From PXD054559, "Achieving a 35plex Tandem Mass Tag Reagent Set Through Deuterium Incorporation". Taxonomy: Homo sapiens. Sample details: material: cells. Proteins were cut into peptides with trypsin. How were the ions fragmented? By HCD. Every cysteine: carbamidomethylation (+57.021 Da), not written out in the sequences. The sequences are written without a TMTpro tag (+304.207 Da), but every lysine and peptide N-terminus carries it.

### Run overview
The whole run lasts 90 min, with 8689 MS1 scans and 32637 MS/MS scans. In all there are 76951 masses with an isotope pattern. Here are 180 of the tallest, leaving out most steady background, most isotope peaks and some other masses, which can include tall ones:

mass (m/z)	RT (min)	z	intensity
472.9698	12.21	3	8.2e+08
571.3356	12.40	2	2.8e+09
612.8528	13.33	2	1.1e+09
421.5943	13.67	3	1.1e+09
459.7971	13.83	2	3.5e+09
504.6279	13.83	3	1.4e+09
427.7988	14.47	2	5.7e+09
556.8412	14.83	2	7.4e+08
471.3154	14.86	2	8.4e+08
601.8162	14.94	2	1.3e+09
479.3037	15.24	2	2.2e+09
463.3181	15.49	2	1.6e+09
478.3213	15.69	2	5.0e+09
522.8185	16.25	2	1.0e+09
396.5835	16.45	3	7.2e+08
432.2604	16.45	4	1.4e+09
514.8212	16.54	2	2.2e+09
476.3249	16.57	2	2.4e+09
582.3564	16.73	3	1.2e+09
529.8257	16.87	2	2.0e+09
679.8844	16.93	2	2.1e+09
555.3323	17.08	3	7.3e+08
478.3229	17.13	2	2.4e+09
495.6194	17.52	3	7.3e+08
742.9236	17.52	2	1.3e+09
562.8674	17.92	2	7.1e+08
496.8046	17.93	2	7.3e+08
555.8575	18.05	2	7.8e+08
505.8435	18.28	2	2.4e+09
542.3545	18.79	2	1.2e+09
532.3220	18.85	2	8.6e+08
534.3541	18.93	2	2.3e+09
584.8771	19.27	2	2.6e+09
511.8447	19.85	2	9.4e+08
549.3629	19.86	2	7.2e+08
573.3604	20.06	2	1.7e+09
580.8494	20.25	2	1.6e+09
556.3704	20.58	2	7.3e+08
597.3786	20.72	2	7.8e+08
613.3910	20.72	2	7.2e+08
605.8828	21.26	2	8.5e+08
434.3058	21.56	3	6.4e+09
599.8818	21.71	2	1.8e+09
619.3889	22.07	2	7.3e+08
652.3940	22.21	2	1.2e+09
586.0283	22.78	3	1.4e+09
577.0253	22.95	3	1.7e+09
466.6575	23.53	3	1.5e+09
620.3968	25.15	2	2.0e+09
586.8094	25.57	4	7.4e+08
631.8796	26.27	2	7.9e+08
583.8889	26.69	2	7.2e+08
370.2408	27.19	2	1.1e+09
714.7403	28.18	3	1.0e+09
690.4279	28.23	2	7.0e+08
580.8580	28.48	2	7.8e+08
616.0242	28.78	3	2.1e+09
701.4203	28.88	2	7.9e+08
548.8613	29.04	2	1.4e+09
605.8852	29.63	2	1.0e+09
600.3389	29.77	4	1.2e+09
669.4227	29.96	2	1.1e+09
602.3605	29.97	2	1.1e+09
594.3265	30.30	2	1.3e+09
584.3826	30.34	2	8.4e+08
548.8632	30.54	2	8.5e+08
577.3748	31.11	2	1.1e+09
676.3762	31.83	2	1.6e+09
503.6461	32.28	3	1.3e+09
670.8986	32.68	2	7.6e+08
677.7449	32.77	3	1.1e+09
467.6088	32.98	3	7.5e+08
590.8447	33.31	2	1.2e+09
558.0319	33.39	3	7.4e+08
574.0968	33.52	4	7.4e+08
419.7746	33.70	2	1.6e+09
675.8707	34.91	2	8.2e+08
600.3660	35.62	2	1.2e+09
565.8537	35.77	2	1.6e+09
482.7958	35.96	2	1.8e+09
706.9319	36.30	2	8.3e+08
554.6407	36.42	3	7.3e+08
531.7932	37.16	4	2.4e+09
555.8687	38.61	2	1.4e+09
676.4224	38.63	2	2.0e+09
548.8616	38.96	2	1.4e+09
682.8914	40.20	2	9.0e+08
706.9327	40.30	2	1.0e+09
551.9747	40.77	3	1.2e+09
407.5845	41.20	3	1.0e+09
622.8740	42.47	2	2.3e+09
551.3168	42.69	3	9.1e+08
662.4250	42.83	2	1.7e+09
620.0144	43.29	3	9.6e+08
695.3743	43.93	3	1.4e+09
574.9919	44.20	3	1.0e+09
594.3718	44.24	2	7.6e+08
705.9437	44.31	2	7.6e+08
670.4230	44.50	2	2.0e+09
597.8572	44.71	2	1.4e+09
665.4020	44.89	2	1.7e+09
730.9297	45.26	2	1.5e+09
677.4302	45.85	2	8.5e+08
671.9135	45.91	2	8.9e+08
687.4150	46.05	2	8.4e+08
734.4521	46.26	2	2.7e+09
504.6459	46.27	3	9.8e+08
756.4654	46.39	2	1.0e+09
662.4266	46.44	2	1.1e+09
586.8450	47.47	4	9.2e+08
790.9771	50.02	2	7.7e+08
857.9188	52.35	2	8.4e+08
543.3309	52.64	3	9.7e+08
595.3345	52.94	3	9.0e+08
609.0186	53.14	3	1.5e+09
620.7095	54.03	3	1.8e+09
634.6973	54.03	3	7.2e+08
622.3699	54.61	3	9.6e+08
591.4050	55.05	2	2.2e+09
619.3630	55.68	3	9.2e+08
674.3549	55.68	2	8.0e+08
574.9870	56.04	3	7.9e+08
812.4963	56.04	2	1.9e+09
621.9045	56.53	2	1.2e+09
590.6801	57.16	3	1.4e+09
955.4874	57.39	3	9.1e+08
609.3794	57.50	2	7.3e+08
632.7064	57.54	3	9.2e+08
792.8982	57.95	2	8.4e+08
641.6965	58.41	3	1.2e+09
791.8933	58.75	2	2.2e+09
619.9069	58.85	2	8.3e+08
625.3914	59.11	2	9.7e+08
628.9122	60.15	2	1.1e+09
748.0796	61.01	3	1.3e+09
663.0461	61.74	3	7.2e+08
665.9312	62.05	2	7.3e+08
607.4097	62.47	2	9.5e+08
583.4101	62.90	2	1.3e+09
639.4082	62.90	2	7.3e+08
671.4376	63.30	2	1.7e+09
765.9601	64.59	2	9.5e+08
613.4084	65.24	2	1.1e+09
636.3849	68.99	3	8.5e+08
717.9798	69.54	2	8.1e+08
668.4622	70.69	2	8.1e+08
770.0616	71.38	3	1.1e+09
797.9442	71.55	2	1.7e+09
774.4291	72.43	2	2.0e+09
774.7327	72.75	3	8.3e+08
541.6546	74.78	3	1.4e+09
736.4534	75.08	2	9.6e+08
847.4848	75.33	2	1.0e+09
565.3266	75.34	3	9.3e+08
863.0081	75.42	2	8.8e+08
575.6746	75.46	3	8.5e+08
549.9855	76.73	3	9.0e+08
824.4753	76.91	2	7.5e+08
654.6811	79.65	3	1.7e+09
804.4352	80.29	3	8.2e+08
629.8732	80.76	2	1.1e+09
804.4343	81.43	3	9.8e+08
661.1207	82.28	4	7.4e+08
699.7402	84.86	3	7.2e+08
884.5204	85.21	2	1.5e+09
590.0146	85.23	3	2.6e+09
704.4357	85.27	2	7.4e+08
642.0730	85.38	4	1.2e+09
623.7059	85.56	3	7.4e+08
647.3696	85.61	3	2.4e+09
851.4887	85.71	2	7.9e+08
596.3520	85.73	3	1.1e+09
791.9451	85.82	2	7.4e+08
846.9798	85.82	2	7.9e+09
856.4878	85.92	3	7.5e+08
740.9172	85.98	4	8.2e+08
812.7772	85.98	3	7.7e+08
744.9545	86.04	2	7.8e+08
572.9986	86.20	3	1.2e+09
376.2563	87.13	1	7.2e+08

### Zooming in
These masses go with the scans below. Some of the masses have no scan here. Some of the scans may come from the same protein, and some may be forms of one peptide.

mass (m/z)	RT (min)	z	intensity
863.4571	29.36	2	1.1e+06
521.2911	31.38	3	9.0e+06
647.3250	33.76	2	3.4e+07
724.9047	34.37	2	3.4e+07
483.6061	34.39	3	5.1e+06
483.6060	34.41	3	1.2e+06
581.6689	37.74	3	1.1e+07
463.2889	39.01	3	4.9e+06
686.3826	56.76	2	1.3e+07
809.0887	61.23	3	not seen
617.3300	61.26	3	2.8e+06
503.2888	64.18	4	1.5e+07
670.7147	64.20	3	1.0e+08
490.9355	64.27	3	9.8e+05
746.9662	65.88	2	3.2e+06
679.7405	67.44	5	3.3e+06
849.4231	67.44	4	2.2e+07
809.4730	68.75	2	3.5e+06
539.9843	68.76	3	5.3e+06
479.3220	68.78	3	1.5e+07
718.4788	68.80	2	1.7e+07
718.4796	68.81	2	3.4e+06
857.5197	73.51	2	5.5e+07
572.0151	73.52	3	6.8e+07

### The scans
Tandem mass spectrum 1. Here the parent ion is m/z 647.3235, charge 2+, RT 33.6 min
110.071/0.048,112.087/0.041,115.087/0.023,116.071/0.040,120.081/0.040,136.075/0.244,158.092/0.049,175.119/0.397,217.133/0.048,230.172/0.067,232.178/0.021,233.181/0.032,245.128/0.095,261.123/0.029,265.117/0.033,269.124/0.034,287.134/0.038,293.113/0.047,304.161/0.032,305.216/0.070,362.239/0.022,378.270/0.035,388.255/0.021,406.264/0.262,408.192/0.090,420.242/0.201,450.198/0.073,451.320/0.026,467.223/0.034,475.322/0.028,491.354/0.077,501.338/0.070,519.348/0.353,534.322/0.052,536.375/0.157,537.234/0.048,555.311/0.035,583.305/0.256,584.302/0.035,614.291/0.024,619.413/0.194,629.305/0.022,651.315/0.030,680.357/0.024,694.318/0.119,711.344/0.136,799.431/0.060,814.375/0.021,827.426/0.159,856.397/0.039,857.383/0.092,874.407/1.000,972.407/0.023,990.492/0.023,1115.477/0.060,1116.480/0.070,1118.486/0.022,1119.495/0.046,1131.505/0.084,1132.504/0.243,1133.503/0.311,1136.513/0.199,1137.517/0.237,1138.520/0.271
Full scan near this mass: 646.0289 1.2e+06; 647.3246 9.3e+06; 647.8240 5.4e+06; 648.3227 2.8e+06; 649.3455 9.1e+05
Interpretation: DYPFYER
Certainty: 99%
Source protein: RNA-binding protein 15 (RBM15, Q96T37)
Peak annotations:
874.407,y6
175.119,y1
583.305,b2
136.075,imm Y
420.242,b1
827.426,b4
711.344,y5
694.318,y5-NH3
245.128,internal-PF
857.383,y6-NH3
408.192,internal-YPF
450.198,y3-NH3
305.216,whole tag
799.431,a4
158.092,y1-NH3
537.234,internal-PFYE
217.133,internal-PF-CO
293.113,internal-YE
112.087,imm R-NH3
120.081,imm F
856.397,y6-H2O
287.134,y2-NH3
555.311,a2
467.223,y3
265.117,internal-YE-CO
304.161,y2
261.123,internal-YP
614.291,y4
680.357,b3
990.492,b5

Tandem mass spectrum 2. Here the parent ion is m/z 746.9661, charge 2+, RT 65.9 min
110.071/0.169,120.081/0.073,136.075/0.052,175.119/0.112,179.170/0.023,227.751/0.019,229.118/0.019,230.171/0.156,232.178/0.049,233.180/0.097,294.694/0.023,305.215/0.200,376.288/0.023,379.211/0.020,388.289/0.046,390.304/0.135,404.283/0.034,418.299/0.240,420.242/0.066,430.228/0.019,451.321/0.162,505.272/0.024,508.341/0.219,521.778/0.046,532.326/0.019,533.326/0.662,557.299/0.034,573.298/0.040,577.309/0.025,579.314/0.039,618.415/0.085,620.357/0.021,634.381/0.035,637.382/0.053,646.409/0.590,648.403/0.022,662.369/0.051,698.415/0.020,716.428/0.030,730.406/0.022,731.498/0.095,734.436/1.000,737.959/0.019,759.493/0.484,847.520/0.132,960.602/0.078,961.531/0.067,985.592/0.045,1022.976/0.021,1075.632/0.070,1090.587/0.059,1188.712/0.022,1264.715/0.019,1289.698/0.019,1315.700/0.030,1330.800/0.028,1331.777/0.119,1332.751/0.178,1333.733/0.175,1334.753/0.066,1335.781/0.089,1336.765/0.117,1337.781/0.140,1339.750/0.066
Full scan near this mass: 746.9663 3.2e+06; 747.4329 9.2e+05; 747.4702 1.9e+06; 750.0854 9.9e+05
Interpretation: IDLLPEGK
Certainty: 99%
Source protein: Selenocysteine-specific elongation factor (EEFSEC, P57772)
Peak annotations:
734.436,y4
533.326,b2
646.409,b3
759.493,b4
418.299,b1
508.341,y2
305.215,whole tag
451.321,y1
390.304,a1
847.520,y5
731.498,a4
618.415,a3
960.602,y6
1075.632,y7
637.382,y3
985.592,b6
716.428,y4-H2O
620.357,y3-NH3
737.959,p-H2O^2+
229.118,internal-DL

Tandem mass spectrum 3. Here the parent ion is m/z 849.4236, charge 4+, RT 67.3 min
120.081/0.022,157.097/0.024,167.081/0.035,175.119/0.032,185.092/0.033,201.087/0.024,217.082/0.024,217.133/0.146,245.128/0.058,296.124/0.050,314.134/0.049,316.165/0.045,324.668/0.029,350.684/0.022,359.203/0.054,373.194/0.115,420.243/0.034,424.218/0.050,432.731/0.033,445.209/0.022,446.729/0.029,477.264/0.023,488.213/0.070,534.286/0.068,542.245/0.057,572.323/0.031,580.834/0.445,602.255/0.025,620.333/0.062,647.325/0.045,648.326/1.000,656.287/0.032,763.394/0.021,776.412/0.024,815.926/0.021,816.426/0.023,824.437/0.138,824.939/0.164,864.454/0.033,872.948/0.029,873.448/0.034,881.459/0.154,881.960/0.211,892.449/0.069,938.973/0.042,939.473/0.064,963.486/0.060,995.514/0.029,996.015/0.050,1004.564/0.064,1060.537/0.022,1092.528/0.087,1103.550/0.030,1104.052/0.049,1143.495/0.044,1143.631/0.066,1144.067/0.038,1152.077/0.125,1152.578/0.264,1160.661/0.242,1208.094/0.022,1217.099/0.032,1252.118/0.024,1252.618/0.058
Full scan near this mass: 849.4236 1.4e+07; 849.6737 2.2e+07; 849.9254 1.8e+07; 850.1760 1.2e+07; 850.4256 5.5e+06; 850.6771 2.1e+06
Interpretation: DGGNPFAEPSELDNPFQDPAVIQHRPSR
Certainty: 99%
Source protein: Secretory carrier-associated membrane protein 3 (SCAMP3, O14828)
Peak annotations:
648.326,b4
580.834,y10^2+
1152.578,y20^2+ M+1
1160.661,y10
881.960,y15^2+ M+1
824.939,y14^2+ M+1
881.459,y15^2+
217.133,internal-PF-CO
824.437,y14^2+
1152.077,y20^2+
1092.528,b8
488.213,internal-PFQD
892.449,b6
534.286,b3
1143.631,y10-NH3
939.473,y16^2+ M+1
620.333,a4
963.486,b7
245.128,internal-PF
1252.618,y22^2+ M+1
542.245,internal-PSELD
359.203,y3
296.124,internal-EPS-H2O
996.015,y17^2+ M+1
314.134,internal-EPS
1104.052,y19^2+ M+1
316.165,internal-PFA
938.973,y16^2+
167.081,internal-PS-H2O
873.448,y15-NH3^2+ M+1
420.243,b1
185.092,internal-PS
864.454,a6
656.287,internal-PSELDN
175.119,y1
572.323,y10-NH3^2+
1103.550,y19^2+
995.514,y17^2+
872.948,y15-NH3^2+
217.082,internal-SE
201.087,internal-AE
157.097,internal-PS-CO
1252.118,y22^2+
816.426,y14-NH3^2+ M+1
477.264,b2
445.209,internal-PFAE
120.081,imm F
1208.094,y21-NH3^2+
815.926,y14-NH3^2+
763.394,y6-NH3

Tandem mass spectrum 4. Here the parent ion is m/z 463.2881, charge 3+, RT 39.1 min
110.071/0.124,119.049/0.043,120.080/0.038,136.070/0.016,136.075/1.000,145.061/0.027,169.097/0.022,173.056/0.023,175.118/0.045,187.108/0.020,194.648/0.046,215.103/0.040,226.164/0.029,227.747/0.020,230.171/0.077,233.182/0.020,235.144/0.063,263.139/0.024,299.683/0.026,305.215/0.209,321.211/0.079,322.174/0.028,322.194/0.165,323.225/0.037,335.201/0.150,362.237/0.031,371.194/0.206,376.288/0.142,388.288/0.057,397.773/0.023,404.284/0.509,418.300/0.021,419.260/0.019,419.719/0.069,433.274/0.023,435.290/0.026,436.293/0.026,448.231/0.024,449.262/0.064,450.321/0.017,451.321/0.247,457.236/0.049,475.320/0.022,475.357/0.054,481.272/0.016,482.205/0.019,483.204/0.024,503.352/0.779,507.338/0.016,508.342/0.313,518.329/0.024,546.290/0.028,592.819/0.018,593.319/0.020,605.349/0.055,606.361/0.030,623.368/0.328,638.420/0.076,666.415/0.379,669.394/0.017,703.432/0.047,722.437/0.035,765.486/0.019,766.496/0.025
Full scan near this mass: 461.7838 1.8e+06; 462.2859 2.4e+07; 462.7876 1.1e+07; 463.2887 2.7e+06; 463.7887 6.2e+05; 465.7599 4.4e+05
Interpretation: VVYVDGK
Certainty: 98%
Source protein: Fas apoptotic inhibitory molecule 1 (FAIM, Q9NVQ4)
Peak annotations:
136.075,imm Y
503.352,b2
404.284,b1
666.415,b3
623.368,y3
508.342,y2
451.321,y1
305.215,whole tag
376.288,a1
638.420,a3
235.144,internal-VY-CO
475.357,a2
215.103,internal-VD
722.437,y4
226.164,y1^2+
145.061,internal-DG-CO
263.139,internal-VY
173.056,internal-DG
187.108,internal-VD-CO
765.486,b4

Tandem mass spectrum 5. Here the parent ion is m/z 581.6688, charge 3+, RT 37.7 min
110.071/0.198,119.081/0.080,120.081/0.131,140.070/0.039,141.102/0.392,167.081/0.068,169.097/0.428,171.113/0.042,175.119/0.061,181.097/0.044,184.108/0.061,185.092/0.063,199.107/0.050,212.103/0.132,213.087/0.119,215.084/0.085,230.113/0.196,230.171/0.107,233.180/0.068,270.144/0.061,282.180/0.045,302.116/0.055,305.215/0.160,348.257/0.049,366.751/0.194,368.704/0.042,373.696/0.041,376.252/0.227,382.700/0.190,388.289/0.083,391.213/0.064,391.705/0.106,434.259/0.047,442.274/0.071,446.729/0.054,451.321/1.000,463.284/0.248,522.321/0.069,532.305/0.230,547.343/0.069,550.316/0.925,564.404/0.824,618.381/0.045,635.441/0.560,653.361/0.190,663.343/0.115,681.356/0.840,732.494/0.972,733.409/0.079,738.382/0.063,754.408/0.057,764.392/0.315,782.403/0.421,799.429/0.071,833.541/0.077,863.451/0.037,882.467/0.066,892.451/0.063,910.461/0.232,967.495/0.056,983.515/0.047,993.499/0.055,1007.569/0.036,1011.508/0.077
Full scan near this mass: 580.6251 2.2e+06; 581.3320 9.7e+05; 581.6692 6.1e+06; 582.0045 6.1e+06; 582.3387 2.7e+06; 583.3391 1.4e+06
Interpretation: ASSMTQTPALK
Certainty: 99%
Source protein: Phospholipase DDHD1 (DDHD1, Q8NEL9)
Peak annotations:
451.321,y1
732.494,y4
550.316,b3
681.356,b4
564.404,y2
635.441,y3
169.097,internal-PA
782.403,b5
141.102,internal-PA-CO
764.392,b5-H2O
463.284,b2
910.461,b6
532.305,b3-H2O
376.252,b1
230.113,internal-TQ
366.751,y4^2+
653.361,a4
305.215,whole tag
212.103,internal-TQ-H2O
663.343,b4-H2O
1011.508,b7
833.541,y5
522.321,a3
882.467,a6
892.451,b6-H2O
270.144,internal-TPA
754.408,a5
993.499,b7-H2O
199.107,internal-TP
348.257,a1
983.515,a7
282.180,internal-PAL
181.097,internal-TP-H2O
171.113,internal-TP-CO

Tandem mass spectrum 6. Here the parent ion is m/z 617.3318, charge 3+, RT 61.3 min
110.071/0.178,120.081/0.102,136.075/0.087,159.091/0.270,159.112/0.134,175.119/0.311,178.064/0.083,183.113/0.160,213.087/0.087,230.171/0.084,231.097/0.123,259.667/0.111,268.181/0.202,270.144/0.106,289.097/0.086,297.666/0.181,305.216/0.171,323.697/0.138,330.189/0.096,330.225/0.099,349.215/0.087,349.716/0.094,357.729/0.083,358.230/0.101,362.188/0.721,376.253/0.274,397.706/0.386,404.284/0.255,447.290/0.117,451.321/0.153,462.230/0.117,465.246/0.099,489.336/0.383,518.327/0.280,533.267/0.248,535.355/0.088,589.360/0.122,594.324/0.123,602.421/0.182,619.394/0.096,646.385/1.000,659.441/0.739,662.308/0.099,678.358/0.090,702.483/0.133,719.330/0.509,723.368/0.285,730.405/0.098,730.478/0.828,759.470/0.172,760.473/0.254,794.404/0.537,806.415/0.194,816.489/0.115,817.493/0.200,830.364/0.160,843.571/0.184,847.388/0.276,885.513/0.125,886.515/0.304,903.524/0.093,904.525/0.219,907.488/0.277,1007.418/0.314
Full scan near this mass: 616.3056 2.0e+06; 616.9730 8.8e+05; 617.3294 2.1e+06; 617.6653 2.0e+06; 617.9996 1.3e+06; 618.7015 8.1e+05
Interpretation: ALLGALCQGEASAER
Certainty: 99%
Source protein: tRNA (guanosine(18)-2'-O)-methyltransferase TARBP1 (TARBP1, Q13395)
Peak annotations:
730.478,b5
659.441,b4
719.330,y7
489.336,b2
1007.418,y9
175.119,y1
847.388,y8
376.253,b1
533.267,y5
843.571,b6
602.421,b3
305.216,whole tag
830.364,y8-NH3
702.483,a5
462.230,y4
662.308,y6

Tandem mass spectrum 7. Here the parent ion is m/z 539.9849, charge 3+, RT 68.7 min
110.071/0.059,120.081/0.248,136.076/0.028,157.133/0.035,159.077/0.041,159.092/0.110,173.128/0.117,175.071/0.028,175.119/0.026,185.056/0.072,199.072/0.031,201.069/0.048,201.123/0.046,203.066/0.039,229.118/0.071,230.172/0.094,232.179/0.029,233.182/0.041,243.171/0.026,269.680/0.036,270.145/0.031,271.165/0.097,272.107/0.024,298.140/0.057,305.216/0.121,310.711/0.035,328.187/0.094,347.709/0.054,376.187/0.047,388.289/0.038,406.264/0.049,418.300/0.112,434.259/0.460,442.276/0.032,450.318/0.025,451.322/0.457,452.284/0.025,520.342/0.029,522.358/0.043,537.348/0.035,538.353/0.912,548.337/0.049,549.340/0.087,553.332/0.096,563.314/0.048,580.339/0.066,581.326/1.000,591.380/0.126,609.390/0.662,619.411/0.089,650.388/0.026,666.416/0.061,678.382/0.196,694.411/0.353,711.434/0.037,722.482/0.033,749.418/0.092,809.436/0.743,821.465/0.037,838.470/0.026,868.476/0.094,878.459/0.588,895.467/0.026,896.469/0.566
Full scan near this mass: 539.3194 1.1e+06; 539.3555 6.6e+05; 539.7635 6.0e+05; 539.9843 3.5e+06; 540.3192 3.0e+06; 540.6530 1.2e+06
Interpretation: EFLDSLASK
Certainty: 99%
Source protein: Transcriptional regulator QRICH1 (QRICH1, Q2TAL8)
Peak annotations:
581.326,b2
538.353,y2
809.436,b4
609.390,y3
878.459,b5-H2O
896.469,b5
434.259,b1
451.322,y1
694.411,b3
120.081,imm F
591.380,y3-H2O
305.216,whole tag
173.128,internal-SL-CO
553.332,a2
868.476,a5
185.056,internal-DS-H2O
229.118,internal-LD
666.416,a3
406.264,a1
563.314,b2-H2O
376.187,internal-FLD
201.123,internal-SL
159.077,internal-AS
203.066,internal-DS
269.680,y2^2+
722.482,y4
520.342,y2-H2O
175.071,internal-DS-CO

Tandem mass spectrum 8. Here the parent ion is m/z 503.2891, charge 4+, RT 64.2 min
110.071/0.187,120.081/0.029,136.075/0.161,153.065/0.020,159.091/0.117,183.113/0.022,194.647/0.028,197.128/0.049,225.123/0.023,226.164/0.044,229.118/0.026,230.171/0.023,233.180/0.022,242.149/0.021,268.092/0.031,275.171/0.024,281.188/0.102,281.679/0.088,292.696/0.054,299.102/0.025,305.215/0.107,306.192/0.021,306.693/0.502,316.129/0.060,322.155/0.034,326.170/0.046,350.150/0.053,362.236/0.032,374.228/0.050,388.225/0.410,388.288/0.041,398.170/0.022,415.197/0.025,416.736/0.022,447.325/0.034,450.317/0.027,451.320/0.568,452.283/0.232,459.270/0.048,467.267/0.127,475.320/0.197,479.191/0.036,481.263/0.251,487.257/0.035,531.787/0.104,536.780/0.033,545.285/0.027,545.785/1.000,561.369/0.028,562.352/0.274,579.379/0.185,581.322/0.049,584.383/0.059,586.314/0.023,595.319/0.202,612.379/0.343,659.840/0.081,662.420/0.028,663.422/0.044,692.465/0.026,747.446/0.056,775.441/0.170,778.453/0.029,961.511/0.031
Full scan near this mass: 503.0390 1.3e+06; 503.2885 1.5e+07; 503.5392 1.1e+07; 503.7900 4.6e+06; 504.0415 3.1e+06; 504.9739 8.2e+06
Interpretation: GIHYWEVELQK
Certainty: 99%
Source protein: E3 ubiquitin/ISG15 ligase TRIM25 (TRIM25, Q14258)
Peak annotations:
545.785,b6^2+
451.320,y1
306.693,b3^2+
388.225,b4^2+
612.379,b3
562.352,y2-NH3
481.263,b5^2+
595.319,b7^2+
475.320,b2
110.071,imm H
579.379,y2
775.441,b4
136.075,imm Y
159.091,imm W
305.215,whole tag
281.679,y2-NH3^2+
659.840,b8^2+
316.129,internal-WE
584.383,a3
747.446,a4
350.150,internal-YW
226.164,y1^2+
479.191,internal-YWE
447.325,a2
322.155,internal-YW-CO
536.780,b6-H2O^2+
362.236,b1
561.369,y2-H2O
692.465,y3
229.118,internal-EV
415.197,internal-WEV
586.314,b7-H2O^2+
242.149,internal-LQ

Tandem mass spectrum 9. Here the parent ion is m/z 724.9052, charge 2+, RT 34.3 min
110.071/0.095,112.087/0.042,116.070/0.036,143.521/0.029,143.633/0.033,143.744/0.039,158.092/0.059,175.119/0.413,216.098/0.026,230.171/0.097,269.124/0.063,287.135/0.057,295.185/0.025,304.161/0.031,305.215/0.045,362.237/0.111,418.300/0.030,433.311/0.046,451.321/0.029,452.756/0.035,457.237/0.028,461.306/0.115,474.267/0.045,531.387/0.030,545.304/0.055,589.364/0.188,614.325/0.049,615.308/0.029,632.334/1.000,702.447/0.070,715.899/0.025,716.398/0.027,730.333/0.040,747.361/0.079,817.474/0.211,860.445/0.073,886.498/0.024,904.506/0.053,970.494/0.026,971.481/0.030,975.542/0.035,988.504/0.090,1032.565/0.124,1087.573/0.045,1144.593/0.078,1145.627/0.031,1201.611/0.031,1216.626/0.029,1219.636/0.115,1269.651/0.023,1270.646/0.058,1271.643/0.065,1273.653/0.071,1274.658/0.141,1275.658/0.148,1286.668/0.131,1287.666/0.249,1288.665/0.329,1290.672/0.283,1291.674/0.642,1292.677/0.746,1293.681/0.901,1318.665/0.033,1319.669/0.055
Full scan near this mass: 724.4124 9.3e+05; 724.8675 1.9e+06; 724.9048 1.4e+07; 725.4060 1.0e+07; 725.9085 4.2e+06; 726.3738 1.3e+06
Interpretation: GVQLDSAGLER
Certainty: 99%
Source protein: Alanine--tRNA ligase, mitochondrial (AARS2, Q5JTZ9)
Peak annotations:
632.334,y6
175.119,y1
817.474,b5
589.364,b3
1032.565,b8
461.306,b2
362.237,b1
988.504,y9
747.361,y7
860.445,y8
702.447,b4
158.092,y1-NH3
287.135,y2-NH3
545.304,y5
904.506,b6
614.325,y6-H2O
433.311,a2
474.267,y4
1087.573,y10
305.215,whole tag
112.087,imm R-NH3
730.333,y7-NH3
975.542,b7
304.161,y2
971.481,y9-NH3
615.308,y6-NH3
457.237,y4-NH3
716.398,p-NH3^2+
970.494,y9-H2O
216.098,internal-SAG
715.899,p-H2O^2+
886.498,b6-H2O

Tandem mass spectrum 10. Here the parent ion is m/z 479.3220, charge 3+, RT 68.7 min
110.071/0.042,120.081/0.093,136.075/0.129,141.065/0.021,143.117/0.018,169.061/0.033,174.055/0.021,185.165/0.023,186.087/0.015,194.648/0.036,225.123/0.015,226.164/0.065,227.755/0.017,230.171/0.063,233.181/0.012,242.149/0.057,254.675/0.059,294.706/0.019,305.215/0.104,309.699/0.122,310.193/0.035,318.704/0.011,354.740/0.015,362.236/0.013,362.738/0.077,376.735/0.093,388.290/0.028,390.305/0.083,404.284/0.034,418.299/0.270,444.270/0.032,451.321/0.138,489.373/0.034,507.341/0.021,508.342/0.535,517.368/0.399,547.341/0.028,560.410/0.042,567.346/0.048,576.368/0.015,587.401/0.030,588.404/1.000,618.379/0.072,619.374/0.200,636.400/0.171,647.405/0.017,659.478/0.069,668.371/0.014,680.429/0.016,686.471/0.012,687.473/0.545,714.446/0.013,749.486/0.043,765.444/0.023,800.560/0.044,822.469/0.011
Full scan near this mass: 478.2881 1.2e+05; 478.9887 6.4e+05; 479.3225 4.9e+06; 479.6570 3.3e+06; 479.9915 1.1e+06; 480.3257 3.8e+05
Interpretation: LVAVLQGK
Certainty: 99%
Source protein: Alanine--tRNA ligase, mitochondrial (AARS2, Q5JTZ9)
Peak annotations:
588.404,b3
687.473,b4
508.342,y2
517.368,b2
418.299,b1
619.374,y3-NH3
636.400,y3
451.321,y1
305.215,whole tag
390.305,a1
659.478,a4
226.164,y1^2+
254.675,y2^2+
242.149,internal-LQ
800.560,b5
749.486,y4
560.410,a3
310.193,y3-NH3^2+
489.373,a2
186.087,internal-QG
318.704,y3^2+

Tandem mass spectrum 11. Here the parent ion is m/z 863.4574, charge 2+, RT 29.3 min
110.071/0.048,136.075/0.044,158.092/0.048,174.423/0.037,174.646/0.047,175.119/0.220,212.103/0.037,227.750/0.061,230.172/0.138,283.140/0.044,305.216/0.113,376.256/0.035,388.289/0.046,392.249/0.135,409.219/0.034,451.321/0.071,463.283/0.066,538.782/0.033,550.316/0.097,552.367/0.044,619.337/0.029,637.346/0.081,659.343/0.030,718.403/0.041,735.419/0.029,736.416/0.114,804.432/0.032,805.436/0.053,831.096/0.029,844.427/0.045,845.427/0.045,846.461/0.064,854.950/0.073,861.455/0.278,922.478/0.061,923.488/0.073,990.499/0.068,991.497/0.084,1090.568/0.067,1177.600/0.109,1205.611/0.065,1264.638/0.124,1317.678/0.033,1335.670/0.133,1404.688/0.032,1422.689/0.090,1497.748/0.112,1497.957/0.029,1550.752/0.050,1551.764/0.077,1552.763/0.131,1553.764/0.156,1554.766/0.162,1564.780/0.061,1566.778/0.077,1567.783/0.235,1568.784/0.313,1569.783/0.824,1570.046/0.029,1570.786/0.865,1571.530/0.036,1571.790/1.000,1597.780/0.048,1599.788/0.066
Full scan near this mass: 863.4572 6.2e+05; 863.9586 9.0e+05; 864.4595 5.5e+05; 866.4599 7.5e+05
Interpretation: SASSVEGPGGALYAR
Certainty: 99%
Source protein: Scavenger receptor class F member 2 (SCARF2, Q96GP6)
Peak annotations:
861.455,y9
175.119,y1
392.249,b1
736.416,b5
305.216,whole tag
550.316,b3
991.497,y10 M+1
637.346,b4
854.950,p-NH3^2+
990.499,y10
463.283,b2
922.478,b7
158.092,y1-NH3
845.427,y9-NH3 M+1
844.427,y9-NH3
136.075,imm Y
718.403,b5-H2O
409.219,y3
804.432,y8
619.337,b4-H2O

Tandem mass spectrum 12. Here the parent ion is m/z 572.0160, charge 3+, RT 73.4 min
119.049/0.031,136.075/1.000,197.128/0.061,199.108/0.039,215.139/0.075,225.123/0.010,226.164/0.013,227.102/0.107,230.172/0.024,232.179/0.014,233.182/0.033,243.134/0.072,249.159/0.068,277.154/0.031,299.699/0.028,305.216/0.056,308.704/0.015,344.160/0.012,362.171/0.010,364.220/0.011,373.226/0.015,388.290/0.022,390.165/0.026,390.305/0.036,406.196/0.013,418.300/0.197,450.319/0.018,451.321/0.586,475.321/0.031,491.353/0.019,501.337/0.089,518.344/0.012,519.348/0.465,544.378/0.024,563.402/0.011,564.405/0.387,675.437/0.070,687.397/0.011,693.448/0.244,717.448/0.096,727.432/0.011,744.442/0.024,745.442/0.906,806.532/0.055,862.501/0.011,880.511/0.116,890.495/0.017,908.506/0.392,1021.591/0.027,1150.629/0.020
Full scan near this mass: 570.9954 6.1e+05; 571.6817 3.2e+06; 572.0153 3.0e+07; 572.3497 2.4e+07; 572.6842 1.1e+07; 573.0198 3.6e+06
Interpretation: LTPEYLELK
Certainty: 99%
Source protein: Erlin-1 (ERLIN1, O75477)
Peak annotations:
136.075,imm Y
745.442,b4
451.321,y1
519.348,b2
908.506,b5
564.405,y2
693.448,y3
418.300,b1
880.511,a5
227.102,internal-PE
717.448,a4
501.337,b2-H2O
215.139,internal-LE-CO
243.134,internal-LE
675.437,y3-H2O
249.159,internal-YL-CO
305.216,whole tag
806.532,y4
199.108,internal-TP
390.305,a1
277.154,internal-YL
1021.591,b6
390.165,internal-PEY
1150.629,b7
491.353,a2
890.495,b5-H2O
226.164,y1^2+
406.196,internal-EYL
727.432,b4-H2O
225.123,internal-LE-H2O

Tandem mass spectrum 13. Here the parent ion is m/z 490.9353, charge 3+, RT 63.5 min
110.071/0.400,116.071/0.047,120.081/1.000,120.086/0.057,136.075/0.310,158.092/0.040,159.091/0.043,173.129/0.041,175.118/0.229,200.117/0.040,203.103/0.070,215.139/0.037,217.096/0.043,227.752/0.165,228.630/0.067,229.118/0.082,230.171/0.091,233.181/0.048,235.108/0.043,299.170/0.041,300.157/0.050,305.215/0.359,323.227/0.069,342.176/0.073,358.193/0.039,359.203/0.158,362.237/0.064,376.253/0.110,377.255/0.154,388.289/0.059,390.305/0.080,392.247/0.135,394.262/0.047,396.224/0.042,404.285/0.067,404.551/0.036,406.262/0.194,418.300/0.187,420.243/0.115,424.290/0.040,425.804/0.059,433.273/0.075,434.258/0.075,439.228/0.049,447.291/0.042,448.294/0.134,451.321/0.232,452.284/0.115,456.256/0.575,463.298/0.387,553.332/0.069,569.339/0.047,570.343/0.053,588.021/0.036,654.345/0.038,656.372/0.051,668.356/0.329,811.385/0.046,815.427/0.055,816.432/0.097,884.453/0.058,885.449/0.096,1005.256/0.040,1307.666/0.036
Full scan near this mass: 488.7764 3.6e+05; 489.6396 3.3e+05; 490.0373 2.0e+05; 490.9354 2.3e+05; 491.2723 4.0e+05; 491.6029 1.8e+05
Interpretation: FTDFSLPPSR
Certainty: 99%
Source protein: FMR1-interacting protein NUFIP1 (NUFIP1, Q9UHK0)
Peak annotations:
120.081,imm F
456.256,y4
305.215,whole tag
668.356,b3
175.118,y1
359.203,y3
452.284,b1
342.176,y3-NH3
553.332,b2
228.630,y4^2+
884.453,b5-H2O
815.427,b4
656.372,y6
439.228,y4-NH3
569.339,y5
424.290,a1
158.092,y1-NH3

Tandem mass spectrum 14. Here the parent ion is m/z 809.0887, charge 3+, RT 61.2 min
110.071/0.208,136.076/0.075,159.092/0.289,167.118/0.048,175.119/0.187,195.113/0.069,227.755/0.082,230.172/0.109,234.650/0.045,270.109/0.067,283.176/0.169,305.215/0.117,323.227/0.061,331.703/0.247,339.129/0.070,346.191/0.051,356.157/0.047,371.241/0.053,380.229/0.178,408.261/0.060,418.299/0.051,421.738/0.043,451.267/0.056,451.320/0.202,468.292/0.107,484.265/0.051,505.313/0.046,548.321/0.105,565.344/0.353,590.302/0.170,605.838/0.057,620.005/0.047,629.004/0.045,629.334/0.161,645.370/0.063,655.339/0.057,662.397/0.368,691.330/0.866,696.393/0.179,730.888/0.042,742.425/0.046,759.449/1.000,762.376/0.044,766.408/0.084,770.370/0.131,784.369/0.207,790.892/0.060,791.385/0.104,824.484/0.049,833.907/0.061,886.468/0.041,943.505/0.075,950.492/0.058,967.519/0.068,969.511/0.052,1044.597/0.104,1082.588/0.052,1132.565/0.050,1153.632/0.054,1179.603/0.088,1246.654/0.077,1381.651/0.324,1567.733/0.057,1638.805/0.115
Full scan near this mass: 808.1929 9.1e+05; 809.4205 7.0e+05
Interpretation: DRDLYPDSDWVPPPPPVR
Certainty: 99%
Source protein: RNA-binding protein 15 (RBM15, Q96T37)
Peak annotations:
759.449,y7
691.330,b9^2+
662.397,y6
565.344,y5
1381.651,b9
159.092,imm W
331.703,y6^2+
784.369,b10^2+
175.119,y1
380.229,y7^2+
590.302,b7^2+
283.176,y5^2+
305.215,whole tag
468.292,y4
548.321,y5-NH3
1044.597,y9
1179.603,b7
1246.654,y11
136.076,imm Y
195.113,internal-PP
967.519,b5
645.370,y6-NH3
833.907,b11^2+
950.492,b5-NH3
1567.733,b10
451.267,y4-NH3
371.241,y3
346.191,b3^2+
484.265,b5^2+
167.118,internal-PP-CO
742.425,y7-NH3
234.650,y4^2+

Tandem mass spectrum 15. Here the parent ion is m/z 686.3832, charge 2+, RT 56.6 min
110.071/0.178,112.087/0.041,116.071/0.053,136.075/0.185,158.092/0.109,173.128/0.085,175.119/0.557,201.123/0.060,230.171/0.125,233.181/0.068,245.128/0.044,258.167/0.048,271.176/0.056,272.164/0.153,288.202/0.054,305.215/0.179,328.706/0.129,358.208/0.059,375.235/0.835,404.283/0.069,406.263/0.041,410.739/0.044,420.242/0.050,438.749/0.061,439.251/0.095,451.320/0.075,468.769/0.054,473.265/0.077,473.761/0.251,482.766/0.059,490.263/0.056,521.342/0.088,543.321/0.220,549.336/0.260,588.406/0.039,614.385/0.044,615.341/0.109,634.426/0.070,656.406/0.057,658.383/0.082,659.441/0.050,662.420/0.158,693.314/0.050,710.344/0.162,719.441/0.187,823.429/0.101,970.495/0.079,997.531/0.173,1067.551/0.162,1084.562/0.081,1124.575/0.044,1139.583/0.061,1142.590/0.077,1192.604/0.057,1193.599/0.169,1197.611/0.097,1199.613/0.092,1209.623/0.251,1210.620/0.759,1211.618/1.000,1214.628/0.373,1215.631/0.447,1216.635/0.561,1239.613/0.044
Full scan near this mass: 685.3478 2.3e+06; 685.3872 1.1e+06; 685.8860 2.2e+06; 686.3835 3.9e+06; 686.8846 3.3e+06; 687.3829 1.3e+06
Interpretation: PFIGYDSLR
Certainty: 99%
Source protein: Phospholipase DDHD1 (DDHD1, Q8NEL9)
Peak annotations:
375.235,y3
175.119,y1
549.336,b2
719.441,b4
136.075,imm Y
305.215,whole tag
997.531,b6
710.344,y6
662.420,b3
158.092,y1-NH3
823.429,y7
521.342,a2
1084.562,b7
970.495,y8
634.426,a3
358.208,y3-NH3
490.263,y4
271.176,y2-NH3
288.202,y2
693.314,y6-NH3
112.087,imm R-NH3

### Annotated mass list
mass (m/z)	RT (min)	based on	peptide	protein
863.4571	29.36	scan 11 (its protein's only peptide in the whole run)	SASSVEGPGGALYAR	SCARF2 (rests on one peptide)
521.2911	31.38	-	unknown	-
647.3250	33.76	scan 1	DYPFYER	RBM15
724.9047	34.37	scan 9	GVQLDSAGLER	AARS2
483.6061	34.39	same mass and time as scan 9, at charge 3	GVQLDSAGLER	AARS2
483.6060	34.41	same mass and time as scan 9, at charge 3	GVQLDSAGLER	AARS2
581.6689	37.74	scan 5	ASSMTQTPALK	DDHD1
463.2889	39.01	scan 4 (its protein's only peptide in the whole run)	VVYVDGK	FAIM (rests on one peptide)
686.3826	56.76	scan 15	PFIGYDSLR	DDHD1
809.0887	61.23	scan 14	DRDLYPDSDWVPPPPPVR	RBM15
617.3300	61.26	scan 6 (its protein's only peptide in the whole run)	ALLGALCQGEASAER	TARBP1 (rests on one peptide)
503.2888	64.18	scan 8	GIHYWEVELQK	TRIM25
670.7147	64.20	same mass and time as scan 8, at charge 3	GIHYWEVELQK	TRIM25
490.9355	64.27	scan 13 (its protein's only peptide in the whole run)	FTDFSLPPSR	NUFIP1 (rests on one peptide)
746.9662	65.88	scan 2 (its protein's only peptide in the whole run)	IDLLPEGK	EEFSEC (rests on one peptide)
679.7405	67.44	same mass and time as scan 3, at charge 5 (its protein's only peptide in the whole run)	DGGNPFAEPSELDNPFQDPAVIQHRPSR	SCAMP3 (rests on one peptide)
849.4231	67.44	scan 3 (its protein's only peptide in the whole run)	DGGNPFAEPSELDNPFQDPAVIQHRPSR	SCAMP3 (rests on one peptide)
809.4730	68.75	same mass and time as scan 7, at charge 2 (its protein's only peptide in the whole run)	EFLDSLASK	QRICH1 (rests on one peptide)
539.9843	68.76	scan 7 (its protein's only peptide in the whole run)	EFLDSLASK	QRICH1 (rests on one peptide)
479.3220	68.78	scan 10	LVAVLQGK	AARS2
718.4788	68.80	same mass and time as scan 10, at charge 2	LVAVLQGK	AARS2
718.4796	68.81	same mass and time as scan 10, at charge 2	LVAVLQGK	AARS2
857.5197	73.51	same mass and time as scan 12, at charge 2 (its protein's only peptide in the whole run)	LTPEYLELK	ERLIN1 (rests on one peptide)
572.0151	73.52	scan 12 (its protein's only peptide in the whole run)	LTPEYLELK	ERLIN1 (rests on one peptide)

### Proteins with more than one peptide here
- Scans 1 and 14: 2 peptides of RNA-binding protein 15 (RBM15, Q96T37). These scans cover residues 332-338 and 577-594 of its 977 residues.
- Scans 5 and 15: 2 peptides of Phospholipase DDHD1 (DDHD1, Q8NEL9). These scans cover residues 181-189 and 602-612 of its 900 residues.
- Scans 9 and 10: 2 peptides of Alanine--tRNA ligase, mitochondrial (AARS2, Q5JTZ9). These scans cover residues 273-280 and 461-471 of its 985 residues.